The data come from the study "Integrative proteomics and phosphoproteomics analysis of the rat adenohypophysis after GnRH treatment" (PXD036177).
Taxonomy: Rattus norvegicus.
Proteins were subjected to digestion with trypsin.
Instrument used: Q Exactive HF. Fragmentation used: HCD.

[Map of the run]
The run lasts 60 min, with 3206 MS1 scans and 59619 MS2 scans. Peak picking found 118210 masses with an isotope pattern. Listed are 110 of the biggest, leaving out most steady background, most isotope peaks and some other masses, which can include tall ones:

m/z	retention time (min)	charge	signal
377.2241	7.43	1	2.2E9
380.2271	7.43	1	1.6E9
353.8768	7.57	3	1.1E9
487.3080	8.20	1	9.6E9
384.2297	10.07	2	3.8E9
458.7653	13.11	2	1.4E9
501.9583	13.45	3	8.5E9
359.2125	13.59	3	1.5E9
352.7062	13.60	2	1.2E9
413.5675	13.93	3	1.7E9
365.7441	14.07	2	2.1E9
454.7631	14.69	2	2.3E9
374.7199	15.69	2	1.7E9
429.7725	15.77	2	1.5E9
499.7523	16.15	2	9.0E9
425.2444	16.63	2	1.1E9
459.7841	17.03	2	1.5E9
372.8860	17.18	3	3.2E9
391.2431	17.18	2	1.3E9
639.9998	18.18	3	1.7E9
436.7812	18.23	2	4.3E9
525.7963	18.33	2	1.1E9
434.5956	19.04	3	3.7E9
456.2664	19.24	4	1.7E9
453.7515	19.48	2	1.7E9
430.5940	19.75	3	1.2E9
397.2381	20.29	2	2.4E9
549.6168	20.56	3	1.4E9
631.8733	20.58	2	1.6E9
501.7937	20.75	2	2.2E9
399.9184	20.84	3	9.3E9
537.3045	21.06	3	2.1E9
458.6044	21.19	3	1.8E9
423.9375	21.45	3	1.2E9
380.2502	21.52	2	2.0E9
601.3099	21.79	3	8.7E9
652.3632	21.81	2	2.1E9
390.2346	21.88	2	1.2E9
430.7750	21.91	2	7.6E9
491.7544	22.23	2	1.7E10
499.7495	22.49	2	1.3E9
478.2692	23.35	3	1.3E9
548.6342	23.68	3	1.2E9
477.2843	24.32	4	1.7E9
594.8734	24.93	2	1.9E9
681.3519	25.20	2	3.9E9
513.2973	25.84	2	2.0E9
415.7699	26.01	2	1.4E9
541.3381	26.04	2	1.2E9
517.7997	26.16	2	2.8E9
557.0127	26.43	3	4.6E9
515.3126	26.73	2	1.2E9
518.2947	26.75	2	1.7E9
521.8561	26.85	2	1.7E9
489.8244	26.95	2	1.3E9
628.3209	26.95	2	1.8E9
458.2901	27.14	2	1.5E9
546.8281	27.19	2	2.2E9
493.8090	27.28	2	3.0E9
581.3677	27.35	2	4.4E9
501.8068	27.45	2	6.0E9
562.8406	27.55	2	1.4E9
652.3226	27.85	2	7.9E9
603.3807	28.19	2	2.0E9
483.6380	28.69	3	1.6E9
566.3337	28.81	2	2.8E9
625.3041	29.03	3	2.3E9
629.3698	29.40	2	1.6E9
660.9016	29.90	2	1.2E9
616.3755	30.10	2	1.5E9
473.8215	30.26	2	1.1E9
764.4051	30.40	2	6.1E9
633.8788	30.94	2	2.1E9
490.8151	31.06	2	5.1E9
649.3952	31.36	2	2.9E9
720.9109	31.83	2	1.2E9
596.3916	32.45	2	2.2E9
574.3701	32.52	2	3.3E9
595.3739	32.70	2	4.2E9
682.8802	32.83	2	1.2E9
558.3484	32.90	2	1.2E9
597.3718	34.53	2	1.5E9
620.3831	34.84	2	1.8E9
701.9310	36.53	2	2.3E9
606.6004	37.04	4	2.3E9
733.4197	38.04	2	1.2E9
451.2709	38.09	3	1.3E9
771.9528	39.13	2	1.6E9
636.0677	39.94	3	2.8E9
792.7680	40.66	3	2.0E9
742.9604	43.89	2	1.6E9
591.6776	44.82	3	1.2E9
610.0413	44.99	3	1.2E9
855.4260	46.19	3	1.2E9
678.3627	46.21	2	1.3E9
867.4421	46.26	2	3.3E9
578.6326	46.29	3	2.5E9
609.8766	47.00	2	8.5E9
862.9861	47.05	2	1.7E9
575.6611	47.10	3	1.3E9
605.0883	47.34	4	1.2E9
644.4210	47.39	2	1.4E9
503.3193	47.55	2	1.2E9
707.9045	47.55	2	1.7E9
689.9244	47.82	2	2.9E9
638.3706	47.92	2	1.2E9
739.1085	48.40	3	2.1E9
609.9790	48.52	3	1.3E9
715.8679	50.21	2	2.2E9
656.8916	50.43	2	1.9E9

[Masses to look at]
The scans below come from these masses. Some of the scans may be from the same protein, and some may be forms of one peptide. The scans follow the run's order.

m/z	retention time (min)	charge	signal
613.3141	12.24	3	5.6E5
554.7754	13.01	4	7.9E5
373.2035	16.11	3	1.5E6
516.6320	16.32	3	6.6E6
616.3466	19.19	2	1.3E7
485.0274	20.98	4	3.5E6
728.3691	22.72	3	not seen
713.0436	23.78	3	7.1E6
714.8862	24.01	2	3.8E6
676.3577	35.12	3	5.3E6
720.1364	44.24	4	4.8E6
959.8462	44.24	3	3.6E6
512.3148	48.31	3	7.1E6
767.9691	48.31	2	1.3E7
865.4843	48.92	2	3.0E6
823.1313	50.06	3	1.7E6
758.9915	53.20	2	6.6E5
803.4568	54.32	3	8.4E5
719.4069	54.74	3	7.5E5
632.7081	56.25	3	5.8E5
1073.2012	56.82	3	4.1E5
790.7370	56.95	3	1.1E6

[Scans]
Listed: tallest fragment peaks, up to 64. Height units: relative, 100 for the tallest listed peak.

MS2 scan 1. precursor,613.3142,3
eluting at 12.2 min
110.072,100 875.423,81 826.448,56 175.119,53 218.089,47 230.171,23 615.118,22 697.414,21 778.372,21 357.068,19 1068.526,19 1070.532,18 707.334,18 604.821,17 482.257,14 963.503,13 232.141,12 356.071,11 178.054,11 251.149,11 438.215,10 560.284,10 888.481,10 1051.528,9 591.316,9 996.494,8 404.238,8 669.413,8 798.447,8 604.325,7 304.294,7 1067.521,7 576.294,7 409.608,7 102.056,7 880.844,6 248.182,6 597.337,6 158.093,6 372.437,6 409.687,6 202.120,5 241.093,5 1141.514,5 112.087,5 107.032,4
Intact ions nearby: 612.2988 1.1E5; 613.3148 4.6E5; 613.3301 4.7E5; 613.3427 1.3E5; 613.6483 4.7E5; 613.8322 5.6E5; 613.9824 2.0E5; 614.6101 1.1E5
Peak annotations: 175.119: y1 +R, 707.334: y7, 778.372: y8 +A, 875.423: y9 +P, 438.215: y9++, 1141.514: y11 +EH, 404.238: b2 +[TMT6plex]-SS, 697.414: b5 +PPV, 826.448: b6 +E, 963.503: b7 +H, 482.257: b7++, 158.093: y1-NH3, 669.413: a5, 560.284: PPVEH internal, 102.056: immonium E, 110.072: immonium H, 112.087: immonium R-NH3, 230.171: tag ion
Proposed peptide: [TMT6plex]-SSPPVEHPAGTSTADR
Est. probability: 90%

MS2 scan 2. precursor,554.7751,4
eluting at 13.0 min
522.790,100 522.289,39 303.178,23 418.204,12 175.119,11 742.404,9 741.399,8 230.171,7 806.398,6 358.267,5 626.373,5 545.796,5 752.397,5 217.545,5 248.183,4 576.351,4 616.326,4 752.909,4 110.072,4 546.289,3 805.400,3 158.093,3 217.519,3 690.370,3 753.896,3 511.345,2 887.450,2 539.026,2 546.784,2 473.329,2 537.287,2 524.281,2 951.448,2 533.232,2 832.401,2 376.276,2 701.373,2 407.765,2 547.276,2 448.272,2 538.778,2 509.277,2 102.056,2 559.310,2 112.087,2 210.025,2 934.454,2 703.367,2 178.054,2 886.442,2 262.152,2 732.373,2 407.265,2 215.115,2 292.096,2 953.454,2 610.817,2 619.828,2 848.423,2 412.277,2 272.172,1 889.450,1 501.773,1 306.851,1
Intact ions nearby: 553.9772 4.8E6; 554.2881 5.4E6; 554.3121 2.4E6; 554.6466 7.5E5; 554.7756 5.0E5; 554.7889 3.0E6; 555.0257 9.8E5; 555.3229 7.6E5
Peak annotations: 175.119: y1 +R, 306.851: y5+++, 545.796: y7++ +GD, 559.310: b3 +[TMT6plex]-NSQ, 616.326: b4 +G, 703.367: b5 +S, 832.401: b6 +E, 158.093: y1-NH3, 537.287: y7-NH3++, 610.817: y8-NH3++, 538.778: precursor-CH4SO++++, 102.056: immonium E, 112.087: immonium R-NH3, 230.171: tag ion, 539.026: precursor-CH4SO++++ isotope
Proposed peptide: [TMT6plex]-NSQGSEM[Oxidation]FGDDDK[TMT6plex]RR
Est. probability: 90%

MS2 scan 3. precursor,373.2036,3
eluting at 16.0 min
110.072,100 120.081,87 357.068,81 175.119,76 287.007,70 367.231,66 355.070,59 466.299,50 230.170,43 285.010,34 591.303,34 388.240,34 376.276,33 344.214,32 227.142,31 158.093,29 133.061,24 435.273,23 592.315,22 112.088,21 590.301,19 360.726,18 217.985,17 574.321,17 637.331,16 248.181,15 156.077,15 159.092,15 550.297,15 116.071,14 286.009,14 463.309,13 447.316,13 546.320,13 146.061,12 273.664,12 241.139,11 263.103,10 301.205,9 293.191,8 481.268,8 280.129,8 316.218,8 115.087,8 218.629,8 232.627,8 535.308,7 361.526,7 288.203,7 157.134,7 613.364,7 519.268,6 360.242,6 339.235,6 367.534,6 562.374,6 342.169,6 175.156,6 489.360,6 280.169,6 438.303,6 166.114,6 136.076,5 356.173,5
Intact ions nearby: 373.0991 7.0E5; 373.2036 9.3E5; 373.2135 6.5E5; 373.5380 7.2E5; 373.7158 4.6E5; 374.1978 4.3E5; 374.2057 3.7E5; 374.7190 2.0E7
Peak annotations: 175.119: y1 +R, 288.203: y2 +L, 435.273: y3 +F, 550.297: y4 +D, 637.331: y5 +S, 344.214: b1 +[TMT6plex]-N, 481.268: b2 +H, 241.139: b2++, 342.169: b4++ +SD, 158.093: y1-NH3, 232.627: b2-NH3++, 316.218: a1, 110.072: immonium H, 112.088: immonium R-NH3, 120.081: immonium F, 230.170: tag ion
Proposed peptide: [TMT6plex]-NHSDFLR
Est. probability: 99%

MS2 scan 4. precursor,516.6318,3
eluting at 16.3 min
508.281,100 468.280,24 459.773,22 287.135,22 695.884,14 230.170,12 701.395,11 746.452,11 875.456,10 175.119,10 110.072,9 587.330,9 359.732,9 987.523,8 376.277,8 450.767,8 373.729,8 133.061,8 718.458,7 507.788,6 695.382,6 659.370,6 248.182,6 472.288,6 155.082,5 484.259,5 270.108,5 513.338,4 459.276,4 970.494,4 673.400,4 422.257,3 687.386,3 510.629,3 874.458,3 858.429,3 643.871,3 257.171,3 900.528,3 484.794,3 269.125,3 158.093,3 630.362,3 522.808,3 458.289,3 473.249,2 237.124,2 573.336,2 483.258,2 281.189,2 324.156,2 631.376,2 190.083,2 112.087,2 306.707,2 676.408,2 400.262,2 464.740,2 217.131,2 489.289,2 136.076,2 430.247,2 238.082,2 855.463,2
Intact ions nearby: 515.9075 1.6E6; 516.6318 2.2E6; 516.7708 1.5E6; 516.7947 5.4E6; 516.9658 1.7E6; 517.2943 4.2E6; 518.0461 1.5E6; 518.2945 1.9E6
Peak annotations: 175.119: y1 +R, 458.289: b4++, 522.808: b5++ +E, 587.330: b6++ +E, 643.871: b7++ +L, 687.386: b8++ +S, 158.093: y1-NH3, 510.629: precursor-H2O+++, 112.087: immonium R-NH3, 230.170: tag ion
Proposed peptide: [TMT6plex]-QK[TMT6plex]AEEELSR
Est. probability: 90%

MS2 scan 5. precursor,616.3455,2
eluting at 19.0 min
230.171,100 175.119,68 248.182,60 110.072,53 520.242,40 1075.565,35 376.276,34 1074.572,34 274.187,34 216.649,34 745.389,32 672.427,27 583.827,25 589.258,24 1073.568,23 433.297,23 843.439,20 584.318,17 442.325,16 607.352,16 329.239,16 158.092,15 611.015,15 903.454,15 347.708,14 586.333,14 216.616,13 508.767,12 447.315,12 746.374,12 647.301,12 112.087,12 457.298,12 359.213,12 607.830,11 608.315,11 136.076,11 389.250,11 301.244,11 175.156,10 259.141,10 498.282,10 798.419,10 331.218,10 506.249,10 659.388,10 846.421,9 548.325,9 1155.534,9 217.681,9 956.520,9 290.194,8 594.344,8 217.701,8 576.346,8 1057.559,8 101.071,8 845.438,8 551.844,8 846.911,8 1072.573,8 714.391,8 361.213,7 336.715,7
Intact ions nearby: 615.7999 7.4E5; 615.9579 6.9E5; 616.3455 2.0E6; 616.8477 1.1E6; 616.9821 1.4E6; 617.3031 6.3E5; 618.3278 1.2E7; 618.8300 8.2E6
Peak annotations: 175.119: y1 +R, 389.250: y3 +LT, 903.454: y7, 329.239: b1 +[TMT6plex]-V, 457.298: b2 +Q, 586.333: b3 +E, 714.391: b4 +Q, 843.439: b5 +E, 956.520: b6 +L, 1057.559: b7 +T, 158.092: y1-NH3, 259.141: y2-NH3, 301.244: a1, 607.352: precursor-H2O++, 607.830: precursor-NH3++, 101.071: immonium Q, 112.087: immonium R-NH3, 230.171: tag ion
Proposed peptide: [TMT6plex]-VQEQELTR
Est. probability: 99%

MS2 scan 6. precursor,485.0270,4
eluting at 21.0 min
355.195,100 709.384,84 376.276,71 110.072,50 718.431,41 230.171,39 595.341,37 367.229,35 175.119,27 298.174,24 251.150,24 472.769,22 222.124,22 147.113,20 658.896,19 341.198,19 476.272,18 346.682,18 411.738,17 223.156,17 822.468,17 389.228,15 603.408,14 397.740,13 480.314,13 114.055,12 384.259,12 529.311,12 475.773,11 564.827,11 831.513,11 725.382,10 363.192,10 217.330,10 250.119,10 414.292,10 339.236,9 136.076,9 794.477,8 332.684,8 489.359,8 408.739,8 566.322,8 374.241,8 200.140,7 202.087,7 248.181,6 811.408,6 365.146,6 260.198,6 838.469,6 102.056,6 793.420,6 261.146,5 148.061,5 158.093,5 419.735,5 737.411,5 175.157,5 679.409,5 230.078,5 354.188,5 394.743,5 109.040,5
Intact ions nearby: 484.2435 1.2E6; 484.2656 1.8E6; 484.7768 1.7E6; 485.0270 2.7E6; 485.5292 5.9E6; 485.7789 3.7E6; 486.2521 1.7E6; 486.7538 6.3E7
Peak annotations: 376.276: y1 +K[TMT6plex], 489.359: y2 +L, 394.743: y5++ +DPS, 595.341: b3 +[TMT6plex]-DLH, 298.174: b3++, 737.411: b5 +AA, 838.469: b6 +T, 419.735: b6++, 110.072: immonium H, 230.171: tag ion
Proposed peptide: [TMT6plex]-DLHAATVN[Deamidated]PDPSLK[TMT6plex]
Est. probability: 15%
Could also be: [TMT6plex]-FWPRGSVTQC[Carbamidomethyl]IK[TMT6plex] 5%; [TMT6plex]-DLHAATVNPDPSLK[TMT6plex] picked at isotope +1 5%

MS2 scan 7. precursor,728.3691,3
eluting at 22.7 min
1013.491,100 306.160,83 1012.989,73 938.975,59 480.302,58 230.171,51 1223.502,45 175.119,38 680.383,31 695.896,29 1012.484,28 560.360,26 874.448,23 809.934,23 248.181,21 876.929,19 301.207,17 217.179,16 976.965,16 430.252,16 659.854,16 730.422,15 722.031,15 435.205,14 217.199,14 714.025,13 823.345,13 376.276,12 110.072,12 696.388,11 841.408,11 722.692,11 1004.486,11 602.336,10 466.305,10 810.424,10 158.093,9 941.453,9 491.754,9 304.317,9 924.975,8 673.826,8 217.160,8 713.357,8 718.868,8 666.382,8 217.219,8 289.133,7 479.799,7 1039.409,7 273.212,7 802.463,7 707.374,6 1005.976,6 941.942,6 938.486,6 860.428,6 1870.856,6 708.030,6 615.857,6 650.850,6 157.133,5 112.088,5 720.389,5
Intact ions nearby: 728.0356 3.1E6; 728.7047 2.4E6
Peak annotations: 175.119: y1 +R, 306.160: y2 +M, 435.205: y3 +E, 823.345: y6 +VC[Carbamidomethyl]E, 1039.409: y8 +SE, 1223.502: y10 +PS, 841.408: y12++ +TK[TMT6plex], 876.929: y13++ +A, 941.453: y14++ +E, 301.207: b1 +[TMT6plex]-A, 430.252: b2 +E, 602.336: b4 +AT, 480.302: b5++ +K[TMT6plex], 615.857: b8++ +PSS, 680.383: b9++ +E, 809.934: b11++ +VC[Carbamidomethyl], 874.448: b12++ +E, 938.975: b13++ +E, 1004.486: b14++ +M, 158.093: y1-NH3, 289.133: y2-NH3, 273.212: a1, 722.031: precursor-H2O+++, 112.088: immonium R-NH3, 230.171: tag ion
Proposed peptide: [TMT6plex]-AEATK[TMT6plex]PSSEVC[Carbamidomethyl]EEMR picked at isotope +1
Est. probability: 99%

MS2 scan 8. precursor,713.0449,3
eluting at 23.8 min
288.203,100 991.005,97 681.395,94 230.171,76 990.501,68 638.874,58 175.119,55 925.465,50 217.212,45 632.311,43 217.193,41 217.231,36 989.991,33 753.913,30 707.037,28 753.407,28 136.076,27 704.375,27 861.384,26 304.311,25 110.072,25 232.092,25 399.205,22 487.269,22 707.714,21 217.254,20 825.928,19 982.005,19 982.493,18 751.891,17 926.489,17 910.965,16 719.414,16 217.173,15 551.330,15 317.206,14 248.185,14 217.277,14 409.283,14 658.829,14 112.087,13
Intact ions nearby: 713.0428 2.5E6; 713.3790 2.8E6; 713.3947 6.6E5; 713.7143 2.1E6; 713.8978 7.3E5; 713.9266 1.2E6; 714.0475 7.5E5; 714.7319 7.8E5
Peak annotations: 175.119: y1 +R, 288.203: y2 +L, 638.874: y9++, 753.407: y11++ +ND, 910.965: y14++ +EAD, 317.206: b1 +[TMT6plex]-S, 632.311: b4 +EAD, 861.384: b6 +ND, 925.465: b13++, 982.005: b14++ +L, 707.037: precursor-H2O+++, 112.087: immonium R-NH3, 230.171: tag ion, 753.913: y11++ isotope
Proposed peptide: [TMT6plex]-SEADNDK[TMT6plex]NSTISELR
Est. probability: 60%

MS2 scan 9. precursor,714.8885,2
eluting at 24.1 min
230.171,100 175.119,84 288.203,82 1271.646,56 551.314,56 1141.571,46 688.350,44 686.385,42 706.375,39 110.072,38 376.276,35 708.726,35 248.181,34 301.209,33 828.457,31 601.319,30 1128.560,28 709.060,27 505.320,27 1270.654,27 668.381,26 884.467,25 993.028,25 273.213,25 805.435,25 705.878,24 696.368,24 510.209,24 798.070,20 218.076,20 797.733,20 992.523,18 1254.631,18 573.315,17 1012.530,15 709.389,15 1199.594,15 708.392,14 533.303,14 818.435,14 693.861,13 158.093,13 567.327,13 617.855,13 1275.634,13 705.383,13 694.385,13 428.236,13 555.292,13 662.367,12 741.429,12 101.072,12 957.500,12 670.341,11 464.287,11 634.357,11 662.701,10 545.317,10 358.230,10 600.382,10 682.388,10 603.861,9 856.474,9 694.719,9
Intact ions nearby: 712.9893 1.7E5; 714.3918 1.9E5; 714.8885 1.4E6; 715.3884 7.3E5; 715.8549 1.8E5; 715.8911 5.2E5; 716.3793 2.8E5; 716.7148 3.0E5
Peak annotations: 175.119: y1 +R, 288.203: y2 +L, 741.429: y6, 828.457: y7 +S, 957.500: y8 +E, 1128.560: y10 +GN, 301.209: b1 +[TMT6plex]-A, 358.230: b2 +G, 601.319: b4 +NE, 688.350: b5 +S, 884.467: b7 +PV, 1012.530: b8 +Q, 1141.571: b9 +E, 158.093: y1-NH3, 670.341: b5-H2O, 273.213: a1, 856.474: a7, 705.878: precursor-H2O++, 706.375: precursor-NH3++, 101.072: immonium Q, 230.171: tag ion
Proposed peptide: [TMT6plex]-AGNESPVQELR
Est. probability: 99%

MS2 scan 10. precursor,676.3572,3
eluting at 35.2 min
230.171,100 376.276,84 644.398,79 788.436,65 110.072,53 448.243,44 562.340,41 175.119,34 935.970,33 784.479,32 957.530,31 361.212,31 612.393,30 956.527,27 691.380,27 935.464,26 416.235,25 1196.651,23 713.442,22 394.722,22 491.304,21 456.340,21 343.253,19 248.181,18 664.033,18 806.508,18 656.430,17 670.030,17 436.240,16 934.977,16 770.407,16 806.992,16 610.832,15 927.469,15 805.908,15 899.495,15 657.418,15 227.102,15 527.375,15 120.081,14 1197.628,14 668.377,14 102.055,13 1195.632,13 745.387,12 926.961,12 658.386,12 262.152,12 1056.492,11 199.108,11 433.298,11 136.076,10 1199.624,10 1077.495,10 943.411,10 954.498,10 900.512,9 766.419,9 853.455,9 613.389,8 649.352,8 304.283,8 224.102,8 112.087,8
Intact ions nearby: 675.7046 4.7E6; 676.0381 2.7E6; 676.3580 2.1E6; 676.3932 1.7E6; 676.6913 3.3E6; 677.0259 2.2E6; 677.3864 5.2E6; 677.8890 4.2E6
Peak annotations: 175.119: y1 +R, 361.212: b1 +[TMT6plex]-M, 770.407: b9++, 805.908: b10++ +A, 926.961: b12++ +IE, 853.455: b11-H2O++, 102.055: immonium E, 112.087: immonium R-NH3, 120.081: immonium F, 230.171: tag ion, 927.469: b12++ isotope
Proposed peptide: [TMT6plex]-MTGEEK[TMT6plex]EFEAIER
Est. probability: 90%

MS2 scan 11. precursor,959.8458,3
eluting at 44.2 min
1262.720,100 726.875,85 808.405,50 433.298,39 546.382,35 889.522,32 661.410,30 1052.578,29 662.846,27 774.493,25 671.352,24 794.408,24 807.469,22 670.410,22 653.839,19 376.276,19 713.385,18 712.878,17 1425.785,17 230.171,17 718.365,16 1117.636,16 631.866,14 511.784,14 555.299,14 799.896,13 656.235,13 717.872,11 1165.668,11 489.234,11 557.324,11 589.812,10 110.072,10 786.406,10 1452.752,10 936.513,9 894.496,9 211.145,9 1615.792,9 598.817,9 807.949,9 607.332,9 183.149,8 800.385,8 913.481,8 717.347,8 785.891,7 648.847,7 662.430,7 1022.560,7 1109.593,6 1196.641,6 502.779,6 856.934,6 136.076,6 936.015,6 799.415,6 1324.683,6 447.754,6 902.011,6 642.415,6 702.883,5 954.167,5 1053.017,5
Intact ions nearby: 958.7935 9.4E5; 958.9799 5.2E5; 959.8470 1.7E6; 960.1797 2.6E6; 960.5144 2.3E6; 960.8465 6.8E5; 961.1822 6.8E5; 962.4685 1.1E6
Peak annotations: 376.276: y1 +K[TMT6plex], 433.298: y2 +G, 546.382: y3 +L, 661.410: y4 +D, 774.493: y5 +L, 889.522: y6 +D, 1052.578: y7 +Y, 1165.668: y8 +L, 1262.720: y9 +P, 631.866: y9++, 1425.785: y10 +Y, 557.324: b3 +[TMT6plex]-AQQ, 670.410: b4 +I, 807.469: b5 +H, 894.496: b6 +S, 447.754: b6++, 1022.560: b7 +Q, 511.784: b7++, 1109.593: b8 +S, 555.299: b8++, 598.817: b9++ +S, 1324.683: b10 +Q, 662.846: b10++, 1452.752: b11 +Q, 726.875: b11++, 1615.792: b12 +Y, 808.405: b12++, 856.934: b13++ +P, 913.481: b14++ +L, 502.779: b7-H2O++, 589.812: b9-H2O++, 653.839: b10-H2O++, 717.872: b11-H2O++, 718.365: b11-NH3++, 799.896: b12-NH3++, 642.415: a4, 954.167: precursor-NH3+++, 183.149: PL-CO internal, 211.145: PL internal, 489.234: PLYD internal, 717.347: PLYDLD internal, 110.072: immonium H, 136.076: immonium Y, 230.171: tag ion
Proposed peptide: [TMT6plex]-AQQIHSQSSQQYPLYDLDLGK[TMT6plex]
Est. probability: 99%

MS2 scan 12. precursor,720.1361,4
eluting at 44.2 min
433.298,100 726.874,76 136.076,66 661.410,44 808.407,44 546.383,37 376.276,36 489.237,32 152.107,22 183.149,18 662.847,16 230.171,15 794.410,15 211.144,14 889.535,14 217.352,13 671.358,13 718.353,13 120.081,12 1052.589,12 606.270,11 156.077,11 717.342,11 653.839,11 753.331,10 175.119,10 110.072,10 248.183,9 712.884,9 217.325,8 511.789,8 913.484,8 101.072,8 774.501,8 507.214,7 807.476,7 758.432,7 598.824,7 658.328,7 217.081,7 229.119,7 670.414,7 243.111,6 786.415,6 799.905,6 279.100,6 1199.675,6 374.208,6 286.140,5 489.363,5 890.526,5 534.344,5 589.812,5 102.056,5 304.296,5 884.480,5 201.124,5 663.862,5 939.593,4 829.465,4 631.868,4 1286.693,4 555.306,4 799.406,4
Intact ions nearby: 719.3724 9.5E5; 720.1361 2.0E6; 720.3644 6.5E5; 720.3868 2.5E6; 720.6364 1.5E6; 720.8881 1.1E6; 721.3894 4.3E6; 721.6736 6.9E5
Same neutral mass as scan 11, in a different charge state and at about the same time. The peaks in common include that scan's y1, y2, y3, y4, y5, y6, y7 and y9++.
Peak annotations: 376.276: y1 +K[TMT6plex], 433.298: y2 +G, 546.383: y3 +L, 661.410: y4 +D, 774.501: y5 +L, 889.535: y6 +D, 1052.589: y7 +Y, 631.868: y9++ +PL, 670.414: b4, 807.476: b5 +H, 511.789: b7++ +SQ, 555.306: b8++ +S, 598.824: b9++ +S, 662.847: b10++ +Q, 726.874: b11++ +Q, 808.407: b12++ +Y, 913.484: b14++ +PL, 589.812: b9-H2O++, 653.839: b10-H2O++, 718.353: b11-NH3++, 799.406: b12-H2O++, 799.905: b12-NH3++, 183.149: PL-CO internal, 201.124: DL-CO internal, 211.144: PL internal, 229.119: DL internal, 279.100: YD internal, 286.140: DLG internal, 374.208: YPL internal, 489.237: PLYD internal, 507.214: YDLD internal, 101.072: immonium Q, 110.072: immonium H, 136.076: immonium Y, 230.171: tag ion
Proposed peptide: [TMT6plex]-AQQIHSQSSQQYPLYDLDLGK[TMT6plex]
Est. probability: 99%

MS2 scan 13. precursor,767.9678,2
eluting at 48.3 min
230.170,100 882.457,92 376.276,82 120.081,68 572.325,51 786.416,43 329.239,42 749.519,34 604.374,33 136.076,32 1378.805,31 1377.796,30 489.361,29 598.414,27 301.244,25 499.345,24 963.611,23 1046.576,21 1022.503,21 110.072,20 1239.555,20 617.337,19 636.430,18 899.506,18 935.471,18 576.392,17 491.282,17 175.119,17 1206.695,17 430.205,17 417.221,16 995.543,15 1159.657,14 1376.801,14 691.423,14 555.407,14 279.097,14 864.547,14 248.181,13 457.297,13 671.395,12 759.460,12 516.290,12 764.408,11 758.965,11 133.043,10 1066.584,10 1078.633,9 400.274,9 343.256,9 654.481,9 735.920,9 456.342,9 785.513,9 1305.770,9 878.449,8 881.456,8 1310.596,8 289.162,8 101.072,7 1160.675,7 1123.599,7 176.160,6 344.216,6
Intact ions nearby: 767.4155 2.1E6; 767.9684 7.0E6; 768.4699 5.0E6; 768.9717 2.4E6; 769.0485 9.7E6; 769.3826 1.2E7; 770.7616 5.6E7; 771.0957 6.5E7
Peak annotations: 376.276: y1 +K[TMT6plex], 489.361: y2 +I, 636.430: y3 +F, 749.519: y4 +L, 864.547: y5 +D, 963.611: y6 +V, 1078.633: y7 +D, 1206.695: y8 +Q, 329.239: b1 +[TMT6plex]-V, 457.297: b2 +Q, 572.325: b3 +D, 671.395: b4 +V, 786.416: b5 +D, 899.506: b6 +L, 1046.576: b7 +F, 1159.657: b8 +I, 301.244: a1, 758.965: precursor-H2O++, 759.460: precursor-NH3++, 101.072: immonium Q, 120.081: immonium F, 230.170: tag ion
Proposed peptide: [TMT6plex]-VQDVDLFIK[TMT6plex]
Est. probability: 99%

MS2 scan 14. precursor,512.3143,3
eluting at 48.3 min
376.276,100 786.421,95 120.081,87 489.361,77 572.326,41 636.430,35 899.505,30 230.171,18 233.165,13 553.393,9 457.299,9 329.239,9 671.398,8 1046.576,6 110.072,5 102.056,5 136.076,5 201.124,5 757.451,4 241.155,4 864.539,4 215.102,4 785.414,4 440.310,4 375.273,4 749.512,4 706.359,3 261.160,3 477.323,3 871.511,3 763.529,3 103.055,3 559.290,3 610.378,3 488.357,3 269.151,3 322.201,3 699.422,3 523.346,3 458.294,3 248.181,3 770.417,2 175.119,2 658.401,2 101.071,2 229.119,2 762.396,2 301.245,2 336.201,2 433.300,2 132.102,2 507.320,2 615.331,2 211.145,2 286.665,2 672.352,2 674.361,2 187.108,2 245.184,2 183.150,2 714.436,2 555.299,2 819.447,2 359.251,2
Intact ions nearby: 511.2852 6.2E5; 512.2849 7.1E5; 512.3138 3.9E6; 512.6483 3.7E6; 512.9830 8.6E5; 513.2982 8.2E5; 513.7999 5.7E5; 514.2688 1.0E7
Same neutral mass as scan 13, at another charge and at about the same time. Recurring here: that scan's b5, b6, b7, y1, y2, y3, y4 and y5.
Peak annotations: 376.276: y1 +K[TMT6plex], 489.361: y2 +I, 245.184: y2++, 636.430: y3 +F, 749.512: y4 +L, 864.539: y5 +D, 329.239: b1 +[TMT6plex]-V, 457.299: b2 +Q, 572.326: b3 +D, 671.398: b4 +V, 786.421: b5 +D, 899.505: b6 +L, 1046.576: b7 +F, 359.251: y1-NH3, 555.299: b3-NH3, 301.245: a1, 871.511: a6, 187.108: DV-CO internal, 201.124: DL-CO internal, 215.102: DV internal, 229.119: DL internal, 233.165: LF-CO internal, 261.160: LF internal, 101.071: immonium Q, 120.081: immonium F, 230.171: tag ion
Proposed peptide: [TMT6plex]-VQDVDLFIK[TMT6plex]
Est. probability: 99%

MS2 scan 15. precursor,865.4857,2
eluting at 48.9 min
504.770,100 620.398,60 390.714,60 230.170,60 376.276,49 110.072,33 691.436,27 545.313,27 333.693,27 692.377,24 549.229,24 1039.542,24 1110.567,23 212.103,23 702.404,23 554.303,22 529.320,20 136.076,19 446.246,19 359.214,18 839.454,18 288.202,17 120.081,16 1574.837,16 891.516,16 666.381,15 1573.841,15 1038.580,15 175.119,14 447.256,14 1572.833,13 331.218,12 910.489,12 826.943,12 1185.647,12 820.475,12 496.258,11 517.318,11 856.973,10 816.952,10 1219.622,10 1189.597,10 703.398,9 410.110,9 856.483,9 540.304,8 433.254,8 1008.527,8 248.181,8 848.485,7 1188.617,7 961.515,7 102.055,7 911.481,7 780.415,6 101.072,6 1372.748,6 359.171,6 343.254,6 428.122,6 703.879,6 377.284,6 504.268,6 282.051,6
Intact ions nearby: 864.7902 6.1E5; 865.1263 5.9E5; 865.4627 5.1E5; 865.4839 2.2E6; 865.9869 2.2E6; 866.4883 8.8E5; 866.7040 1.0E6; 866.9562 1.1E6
Peak annotations: 376.276: y1 +K[TMT6plex], 620.398: y3 +PF, 691.436: y4 +A, 820.475: y5 +E, 891.516: y6 +A, 1038.580: y7 +F, 1185.647: y8 +F, 359.214: b1 +[TMT6plex]-E, 446.246: b2 +S, 545.313: b3 +V, 692.377: b4 +F, 839.454: b5 +F, 910.489: b6 +A, 1039.542: b7 +E, 1110.567: b8 +A, 1189.597: b9-H2O, 331.218: a1, 517.318: a3, 856.483: precursor-H2O++, 856.973: precursor-NH3++, 102.055: immonium E, 120.081: immonium F, 230.170: tag ion
Proposed peptide: [TMT6plex]-ESVFFAEAPFK[TMT6plex]
Est. probability: 99%

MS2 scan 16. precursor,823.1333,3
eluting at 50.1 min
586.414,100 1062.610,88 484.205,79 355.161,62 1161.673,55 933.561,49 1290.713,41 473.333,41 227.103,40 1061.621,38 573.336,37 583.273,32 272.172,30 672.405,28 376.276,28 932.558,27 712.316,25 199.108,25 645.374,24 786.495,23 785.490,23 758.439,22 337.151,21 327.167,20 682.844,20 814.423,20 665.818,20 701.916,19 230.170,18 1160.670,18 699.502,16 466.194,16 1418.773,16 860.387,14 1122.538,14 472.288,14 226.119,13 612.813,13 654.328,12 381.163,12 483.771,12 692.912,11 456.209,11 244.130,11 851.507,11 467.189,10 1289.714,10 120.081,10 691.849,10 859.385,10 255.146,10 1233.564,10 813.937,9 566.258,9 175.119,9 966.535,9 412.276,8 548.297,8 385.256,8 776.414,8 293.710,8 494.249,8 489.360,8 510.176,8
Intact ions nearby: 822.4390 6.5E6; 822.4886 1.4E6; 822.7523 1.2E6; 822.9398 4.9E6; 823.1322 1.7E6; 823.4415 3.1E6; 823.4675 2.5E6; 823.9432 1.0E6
Peak annotations: 376.276: y1 +K[TMT6plex], 489.360: y2 +L, 586.414: y3 +P, 293.710: y3++, 699.502: y4 +L, 381.163: b1 +[TMT6plex]-C[Trioxidation], 494.249: b2 +I, 851.507: b3 +K[TMT6plex], 966.535: b4 +D, 483.771: b4++, 548.297: b5++ +E, 612.813: b6++ +E, 691.849: b8++ +TG, 654.328: b7-H2O++, 682.844: b8-H2O++, 230.170: tag ion
Proposed peptide: [TMT6plex]-C[Trioxidation]IK[TMT6plex]DEETGLC[Carbamidomethyl]LLPLK[TMT6plex]
Est. probability: 90%

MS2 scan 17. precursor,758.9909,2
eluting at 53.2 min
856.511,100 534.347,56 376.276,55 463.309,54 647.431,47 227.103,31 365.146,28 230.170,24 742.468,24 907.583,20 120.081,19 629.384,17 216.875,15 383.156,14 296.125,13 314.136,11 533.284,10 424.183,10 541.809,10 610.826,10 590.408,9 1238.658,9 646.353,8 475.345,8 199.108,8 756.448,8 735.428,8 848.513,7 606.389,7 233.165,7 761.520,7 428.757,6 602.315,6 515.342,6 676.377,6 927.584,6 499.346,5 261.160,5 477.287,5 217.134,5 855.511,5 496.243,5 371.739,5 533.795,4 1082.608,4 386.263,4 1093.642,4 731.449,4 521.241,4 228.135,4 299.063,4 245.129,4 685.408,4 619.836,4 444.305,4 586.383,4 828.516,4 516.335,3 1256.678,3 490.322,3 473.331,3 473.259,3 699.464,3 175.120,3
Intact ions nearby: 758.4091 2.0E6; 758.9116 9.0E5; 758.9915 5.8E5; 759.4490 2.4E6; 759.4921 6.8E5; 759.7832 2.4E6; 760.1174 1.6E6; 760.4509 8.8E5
Peak annotations: 376.276: y1 +K[TMT6plex], 590.408: y3 +TL, 386.263: b2 +[TMT6plex]-GV, 499.346: b3 +L, 586.383: b4 +S, 699.464: b5 +L, 927.584: b7 +ID, 230.170: tag ion
Proposed peptide: [TMT6plex]-GVLSLIDTLK[TMT6plex]
Est. probability: 90%
Further peaks fit a co-eluting peptide: [TMT6plex]-TLANLNPESSLFIIASK[TMT6plex] (3+), giving 444.305: b2, 463.309: y2, 515.342: b3, 534.347: y3, 629.384: b4, 647.431: y4, 742.468: b5, 856.511: b6, 907.583: y6, 1082.608: b8, 1256.678: b10

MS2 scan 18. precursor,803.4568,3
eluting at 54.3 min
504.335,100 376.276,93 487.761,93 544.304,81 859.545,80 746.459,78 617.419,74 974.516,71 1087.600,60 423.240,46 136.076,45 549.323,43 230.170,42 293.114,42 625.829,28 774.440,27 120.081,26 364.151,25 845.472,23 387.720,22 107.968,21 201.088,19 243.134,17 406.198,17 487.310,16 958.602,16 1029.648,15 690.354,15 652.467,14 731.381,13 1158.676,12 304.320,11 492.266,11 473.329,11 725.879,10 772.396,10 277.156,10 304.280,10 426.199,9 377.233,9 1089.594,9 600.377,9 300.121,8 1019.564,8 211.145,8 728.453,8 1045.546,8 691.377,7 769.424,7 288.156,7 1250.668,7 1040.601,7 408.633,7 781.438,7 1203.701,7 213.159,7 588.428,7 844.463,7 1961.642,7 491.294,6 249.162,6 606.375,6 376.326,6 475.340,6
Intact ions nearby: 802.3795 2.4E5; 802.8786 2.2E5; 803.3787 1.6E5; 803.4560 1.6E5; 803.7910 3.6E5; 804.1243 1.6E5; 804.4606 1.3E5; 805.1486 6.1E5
Peak annotations: 376.276: y1 +K[TMT6plex], 504.335: y2 +Q, 617.419: y3 +I, 746.459: y4 +E, 859.545: y5 +L, 1029.648: y7 +AV, 549.323: b3 +[TMT6plex]-FTA, 774.440: b5 +PQ, 845.472: b6 +A, 974.516: b7 +E, 1087.600: b8 +L, 1250.668: b9 +Y, 487.310: y2-NH3, 728.453: y4-H2O, 201.088: AE internal, 213.159: VL internal, 243.134: EL internal, 249.162: LY-CO internal, 277.156: LY internal, 293.114: YE internal, 364.151: YEA internal, 406.198: ELY internal, 426.199: PQAE internal, 120.081: immonium F, 136.076: immonium Y, 230.170: tag ion
Proposed peptide: [TMT6plex]-FTAPQAELYEAVLEIQK[TMT6plex]
Est. probability: 99%

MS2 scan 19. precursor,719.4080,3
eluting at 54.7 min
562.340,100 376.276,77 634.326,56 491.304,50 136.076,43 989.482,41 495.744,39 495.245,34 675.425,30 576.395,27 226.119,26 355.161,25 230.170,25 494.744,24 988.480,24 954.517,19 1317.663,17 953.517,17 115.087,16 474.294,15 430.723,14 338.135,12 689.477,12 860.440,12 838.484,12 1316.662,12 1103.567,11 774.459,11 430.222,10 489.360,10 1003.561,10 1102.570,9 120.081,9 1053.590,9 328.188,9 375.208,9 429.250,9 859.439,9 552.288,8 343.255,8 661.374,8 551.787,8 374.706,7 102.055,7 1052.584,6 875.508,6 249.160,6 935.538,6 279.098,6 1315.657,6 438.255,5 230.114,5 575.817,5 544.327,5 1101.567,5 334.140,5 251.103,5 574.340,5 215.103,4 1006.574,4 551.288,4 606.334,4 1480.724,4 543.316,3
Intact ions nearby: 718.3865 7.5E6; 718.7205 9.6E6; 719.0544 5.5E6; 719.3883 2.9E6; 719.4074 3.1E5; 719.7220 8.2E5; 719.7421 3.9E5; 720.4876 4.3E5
Peak annotations: 376.276: y1 +K[TMT6plex], 489.360: y2 +L, 576.395: y3 +S, 689.477: y4 +I, 935.538: y6 +DM, 1006.574: y7 +A, 574.340: b4, 661.374: b5 +S, 774.459: b6 +L, 875.508: b7 +T, 1003.561: b8 +Q, 120.081: immonium F, 230.170: tag ion
Proposed peptide: [TMT6plex]-SGSLSLTQFADMISLK[TMT6plex]
Est. probability: 99%
Further peaks fit a co-eluting peptide: [TMT6plex]-LMC[Carbamidomethyl]PQEIVDYIADK[TMT6plex] (3+), giving 474.294: b2, 491.304: y2, 562.340: y3, 634.326: b3, 675.425: y4, 838.484: y5, 859.439: b5, 953.517: y6, 988.480: b6, 1052.584: y7, 1101.567: b7, 1315.657: b9

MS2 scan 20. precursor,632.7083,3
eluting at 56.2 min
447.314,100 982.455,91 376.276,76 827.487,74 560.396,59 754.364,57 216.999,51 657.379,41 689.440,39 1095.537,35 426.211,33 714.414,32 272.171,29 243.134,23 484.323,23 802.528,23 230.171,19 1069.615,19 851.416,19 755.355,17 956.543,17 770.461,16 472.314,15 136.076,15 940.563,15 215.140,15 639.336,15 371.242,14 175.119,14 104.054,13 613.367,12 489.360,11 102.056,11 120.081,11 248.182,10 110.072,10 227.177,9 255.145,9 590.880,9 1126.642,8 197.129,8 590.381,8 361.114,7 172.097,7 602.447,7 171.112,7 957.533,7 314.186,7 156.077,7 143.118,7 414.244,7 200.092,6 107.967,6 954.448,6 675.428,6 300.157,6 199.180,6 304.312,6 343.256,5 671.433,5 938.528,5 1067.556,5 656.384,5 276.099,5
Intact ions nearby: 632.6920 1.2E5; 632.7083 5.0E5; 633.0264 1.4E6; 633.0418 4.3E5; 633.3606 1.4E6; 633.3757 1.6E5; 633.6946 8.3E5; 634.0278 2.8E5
Peak annotations: 175.119: y1 +R, 272.171: y2 +P, 371.242: y3 +V, 484.323: y4 +L, 613.367: y5 +E, 714.414: y6 +T, 956.543: y8 +EL, 1126.642: y10 +GL, 343.256: b1 +[TMT6plex]-I, 657.379: b4 +AQD, 770.461: b5 +L, 827.487: b6 +G, 940.563: b7 +L, 1069.615: b8 +E, 255.145: y2-NH3, 938.528: y8-H2O, 300.157: GLE internal, 102.056: immonium E, 230.171: tag ion
Proposed peptide: [TMT6plex]-IAQDLGLELTELVPR
Est. probability: 99%

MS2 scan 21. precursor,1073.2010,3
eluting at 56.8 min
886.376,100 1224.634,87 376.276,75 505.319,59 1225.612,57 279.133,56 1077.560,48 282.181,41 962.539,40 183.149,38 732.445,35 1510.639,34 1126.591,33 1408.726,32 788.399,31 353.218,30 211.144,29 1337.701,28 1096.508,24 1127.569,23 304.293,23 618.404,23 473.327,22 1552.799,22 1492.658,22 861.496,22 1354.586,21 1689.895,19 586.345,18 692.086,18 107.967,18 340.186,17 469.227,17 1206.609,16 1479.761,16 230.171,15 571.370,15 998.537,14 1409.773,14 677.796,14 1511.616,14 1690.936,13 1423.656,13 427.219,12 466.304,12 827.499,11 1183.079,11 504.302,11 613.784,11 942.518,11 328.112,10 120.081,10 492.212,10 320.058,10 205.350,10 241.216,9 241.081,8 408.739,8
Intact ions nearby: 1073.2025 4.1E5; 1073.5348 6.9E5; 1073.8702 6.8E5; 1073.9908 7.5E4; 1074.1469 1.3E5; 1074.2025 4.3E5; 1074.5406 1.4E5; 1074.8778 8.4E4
Peak annotations: 376.276: y1 +K[TMT6plex], 505.319: y2 +E, 618.404: y3 +L, 732.445: y4 +N, 861.496: y5 +E, 962.539: y6 +T, 1077.560: y7 +D, 1224.634: y8 +F, 1337.701: y9 +I, 1408.726: y10 +A, 1479.761: y11 +A, 1689.895: y13 +PI, 886.376: b6, 1096.508: b8 +PL, 1354.586: b10 +EE, 1206.609: y8-H2O, 586.345: b4-H3PO4, 788.399: b6-H3PO4, 998.537: b8-H3PO4, 1127.569: b9-H3PO4, 1510.639: b12-H2O, 183.149: PL-CO internal, 211.144: PL internal, 282.181: PIA internal, 340.186: PLE internal, 353.218: PIAA internal, 466.304: PIAAI internal, 469.227: PLEE internal, 120.081: immonium F, 230.171: tag ion
Proposed peptide: [TMT6plex]-SSS[Phospho]LSDPLEESSPIAAIFDTENLEK[TMT6plex]
Est. probability: 35%
Could also be: [TMT6plex]-SSSLS[Phospho]DPLEESSPIAAIFDTENLEK[TMT6plex] 25%; [TMT6plex]-SS[Phospho]SLSDPLEESSPIAAIFDTENLEK[TMT6plex] 20%; [TMT6plex]-S[Phospho]SSLSDPLEESSPIAAIFDTENLEK[TMT6plex] 15%

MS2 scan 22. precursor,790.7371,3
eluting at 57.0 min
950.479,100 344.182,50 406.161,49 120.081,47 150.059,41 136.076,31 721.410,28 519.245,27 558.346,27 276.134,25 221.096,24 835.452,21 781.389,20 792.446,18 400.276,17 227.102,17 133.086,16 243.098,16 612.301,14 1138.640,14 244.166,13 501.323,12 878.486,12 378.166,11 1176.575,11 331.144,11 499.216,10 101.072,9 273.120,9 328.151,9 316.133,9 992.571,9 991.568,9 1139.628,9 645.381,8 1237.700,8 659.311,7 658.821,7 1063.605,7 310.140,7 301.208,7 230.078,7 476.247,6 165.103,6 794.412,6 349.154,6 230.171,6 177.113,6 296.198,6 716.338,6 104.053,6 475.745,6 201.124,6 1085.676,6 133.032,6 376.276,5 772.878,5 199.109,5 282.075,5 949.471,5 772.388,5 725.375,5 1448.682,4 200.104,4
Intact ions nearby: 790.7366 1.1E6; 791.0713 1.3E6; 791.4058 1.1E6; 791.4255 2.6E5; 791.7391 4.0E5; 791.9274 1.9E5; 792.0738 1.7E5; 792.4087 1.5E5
Peak annotations: 150.059: y1 +M, 221.096: y2 +A, 349.154: y3 +Q, 301.208: b1 +[TMT6plex]-A, 400.276: b2 +V, 501.323: b3 +T, 558.346: b4 +G, 721.410: b5 +Y, 835.452: b6 +N, 950.479: b7 +D, 1176.575: b9 +PE, 1448.682: b12 +TGN, 331.144: y3-H2O, 199.109: PE-CO internal, 200.104: QA internal, 201.124: VT internal, 227.102: PE internal, 230.078: ND internal, 273.120: TGN internal, 276.134: FQ internal, 310.140: PET-H2O internal, 328.151: PET internal, 476.247: SLFQ internal, 499.216: PETGN internal, 612.301: PETGNI internal, 101.072: immonium Q, 104.053: immonium M, 120.081: immonium F, 136.076: immonium Y, 230.171: tag ion
Proposed peptide: [TMT6plex]-AVTGYNDPETGNIISLFQAM
Est. probability: 99%

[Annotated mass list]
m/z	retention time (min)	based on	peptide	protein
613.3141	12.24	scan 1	[TMT6plex]-SSPPVEHPAGTSTADR	Rai14
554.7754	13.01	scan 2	[TMT6plex]-NSQGSEM[Oxidation]FGDDDK[TMT6plex]RR	Dsp
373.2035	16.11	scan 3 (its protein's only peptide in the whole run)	[TMT6plex]-NHSDFLR	Ildr1 (rests on one peptide)
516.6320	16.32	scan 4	[TMT6plex]-QK[TMT6plex]AEEELSR	Dsp
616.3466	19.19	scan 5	[TMT6plex]-VQEQELTR	Dsp
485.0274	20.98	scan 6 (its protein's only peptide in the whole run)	[TMT6plex]-DLHAATVN[Deamidated]PDPSLK[TMT6plex] (only a guess)	Apbb2, if the peptide is right (rests on one peptide)
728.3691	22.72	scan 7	[TMT6plex]-AEATK[TMT6plex]PSSEVC[Carbamidomethyl]EEMR picked at isotope +1	Rai14
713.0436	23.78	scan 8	[TMT6plex]-SEADNDK[TMT6plex]NSTISELR (uncertain)	Dsp, if the peptide is right
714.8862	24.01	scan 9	[TMT6plex]-AGNESPVQELR	Wdr44
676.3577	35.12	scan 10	[TMT6plex]-MTGEEK[TMT6plex]EFEAIER	Cpsf1
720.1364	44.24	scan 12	[TMT6plex]-AQQIHSQSSQQYPLYDLDLGK[TMT6plex]	Dsp
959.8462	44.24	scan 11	[TMT6plex]-AQQIHSQSSQQYPLYDLDLGK[TMT6plex]	Dsp
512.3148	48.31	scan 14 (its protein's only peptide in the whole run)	[TMT6plex]-VQDVDLFIK[TMT6plex]	Sepsecs (rests on one peptide)
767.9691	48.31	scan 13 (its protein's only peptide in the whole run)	[TMT6plex]-VQDVDLFIK[TMT6plex]	Sepsecs (rests on one peptide)
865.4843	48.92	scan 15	[TMT6plex]-ESVFFAEAPFK[TMT6plex]	Rai14
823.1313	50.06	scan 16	[TMT6plex]-C[Trioxidation]IK[TMT6plex]DEETGLC[Carbamidomethyl]LLPLK[TMT6plex]	Dsp
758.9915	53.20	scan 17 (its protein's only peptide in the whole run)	[TMT6plex]-GVLSLIDTLK[TMT6plex]	Apbb2 (rests on one peptide)
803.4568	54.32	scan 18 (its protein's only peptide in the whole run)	[TMT6plex]-FTAPQAELYEAVLEIQK[TMT6plex]	Xpnpep3 (rests on one peptide)
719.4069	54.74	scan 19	[TMT6plex]-SGSLSLTQFADMISLK[TMT6plex]	Dsp
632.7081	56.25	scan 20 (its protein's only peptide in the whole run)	[TMT6plex]-IAQDLGLELTELVPR	Pcdha13 (rests on one peptide)
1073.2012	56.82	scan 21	[TMT6plex]-SSS[Phospho]LSDPLEESSPIAAIFDTENLEK[TMT6plex] (site uncertain)	Dsp
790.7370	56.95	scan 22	[TMT6plex]-AVTGYNDPETGNIISLFQAM	Dsp

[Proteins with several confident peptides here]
- Scans 1, 7 and 15: 3 peptides of Ankycorbin (Rai14, Q5U312). These scans cover residues 303-313, 411-426 and 565-579 of its 978 residues.
- Scans 2, 4, 5, 11, 12, 16, 19, 21 and 22: 8 peptides of Desmoplakin (Dsp, F1LMV6). These scans cover residues 600-614, 842-862, 1537-1544, 1578-1586, 2342-2361, 2440-2454, 2556-2571 and 2613-2637 of its 2877 residues. Scan 8 may belong here too.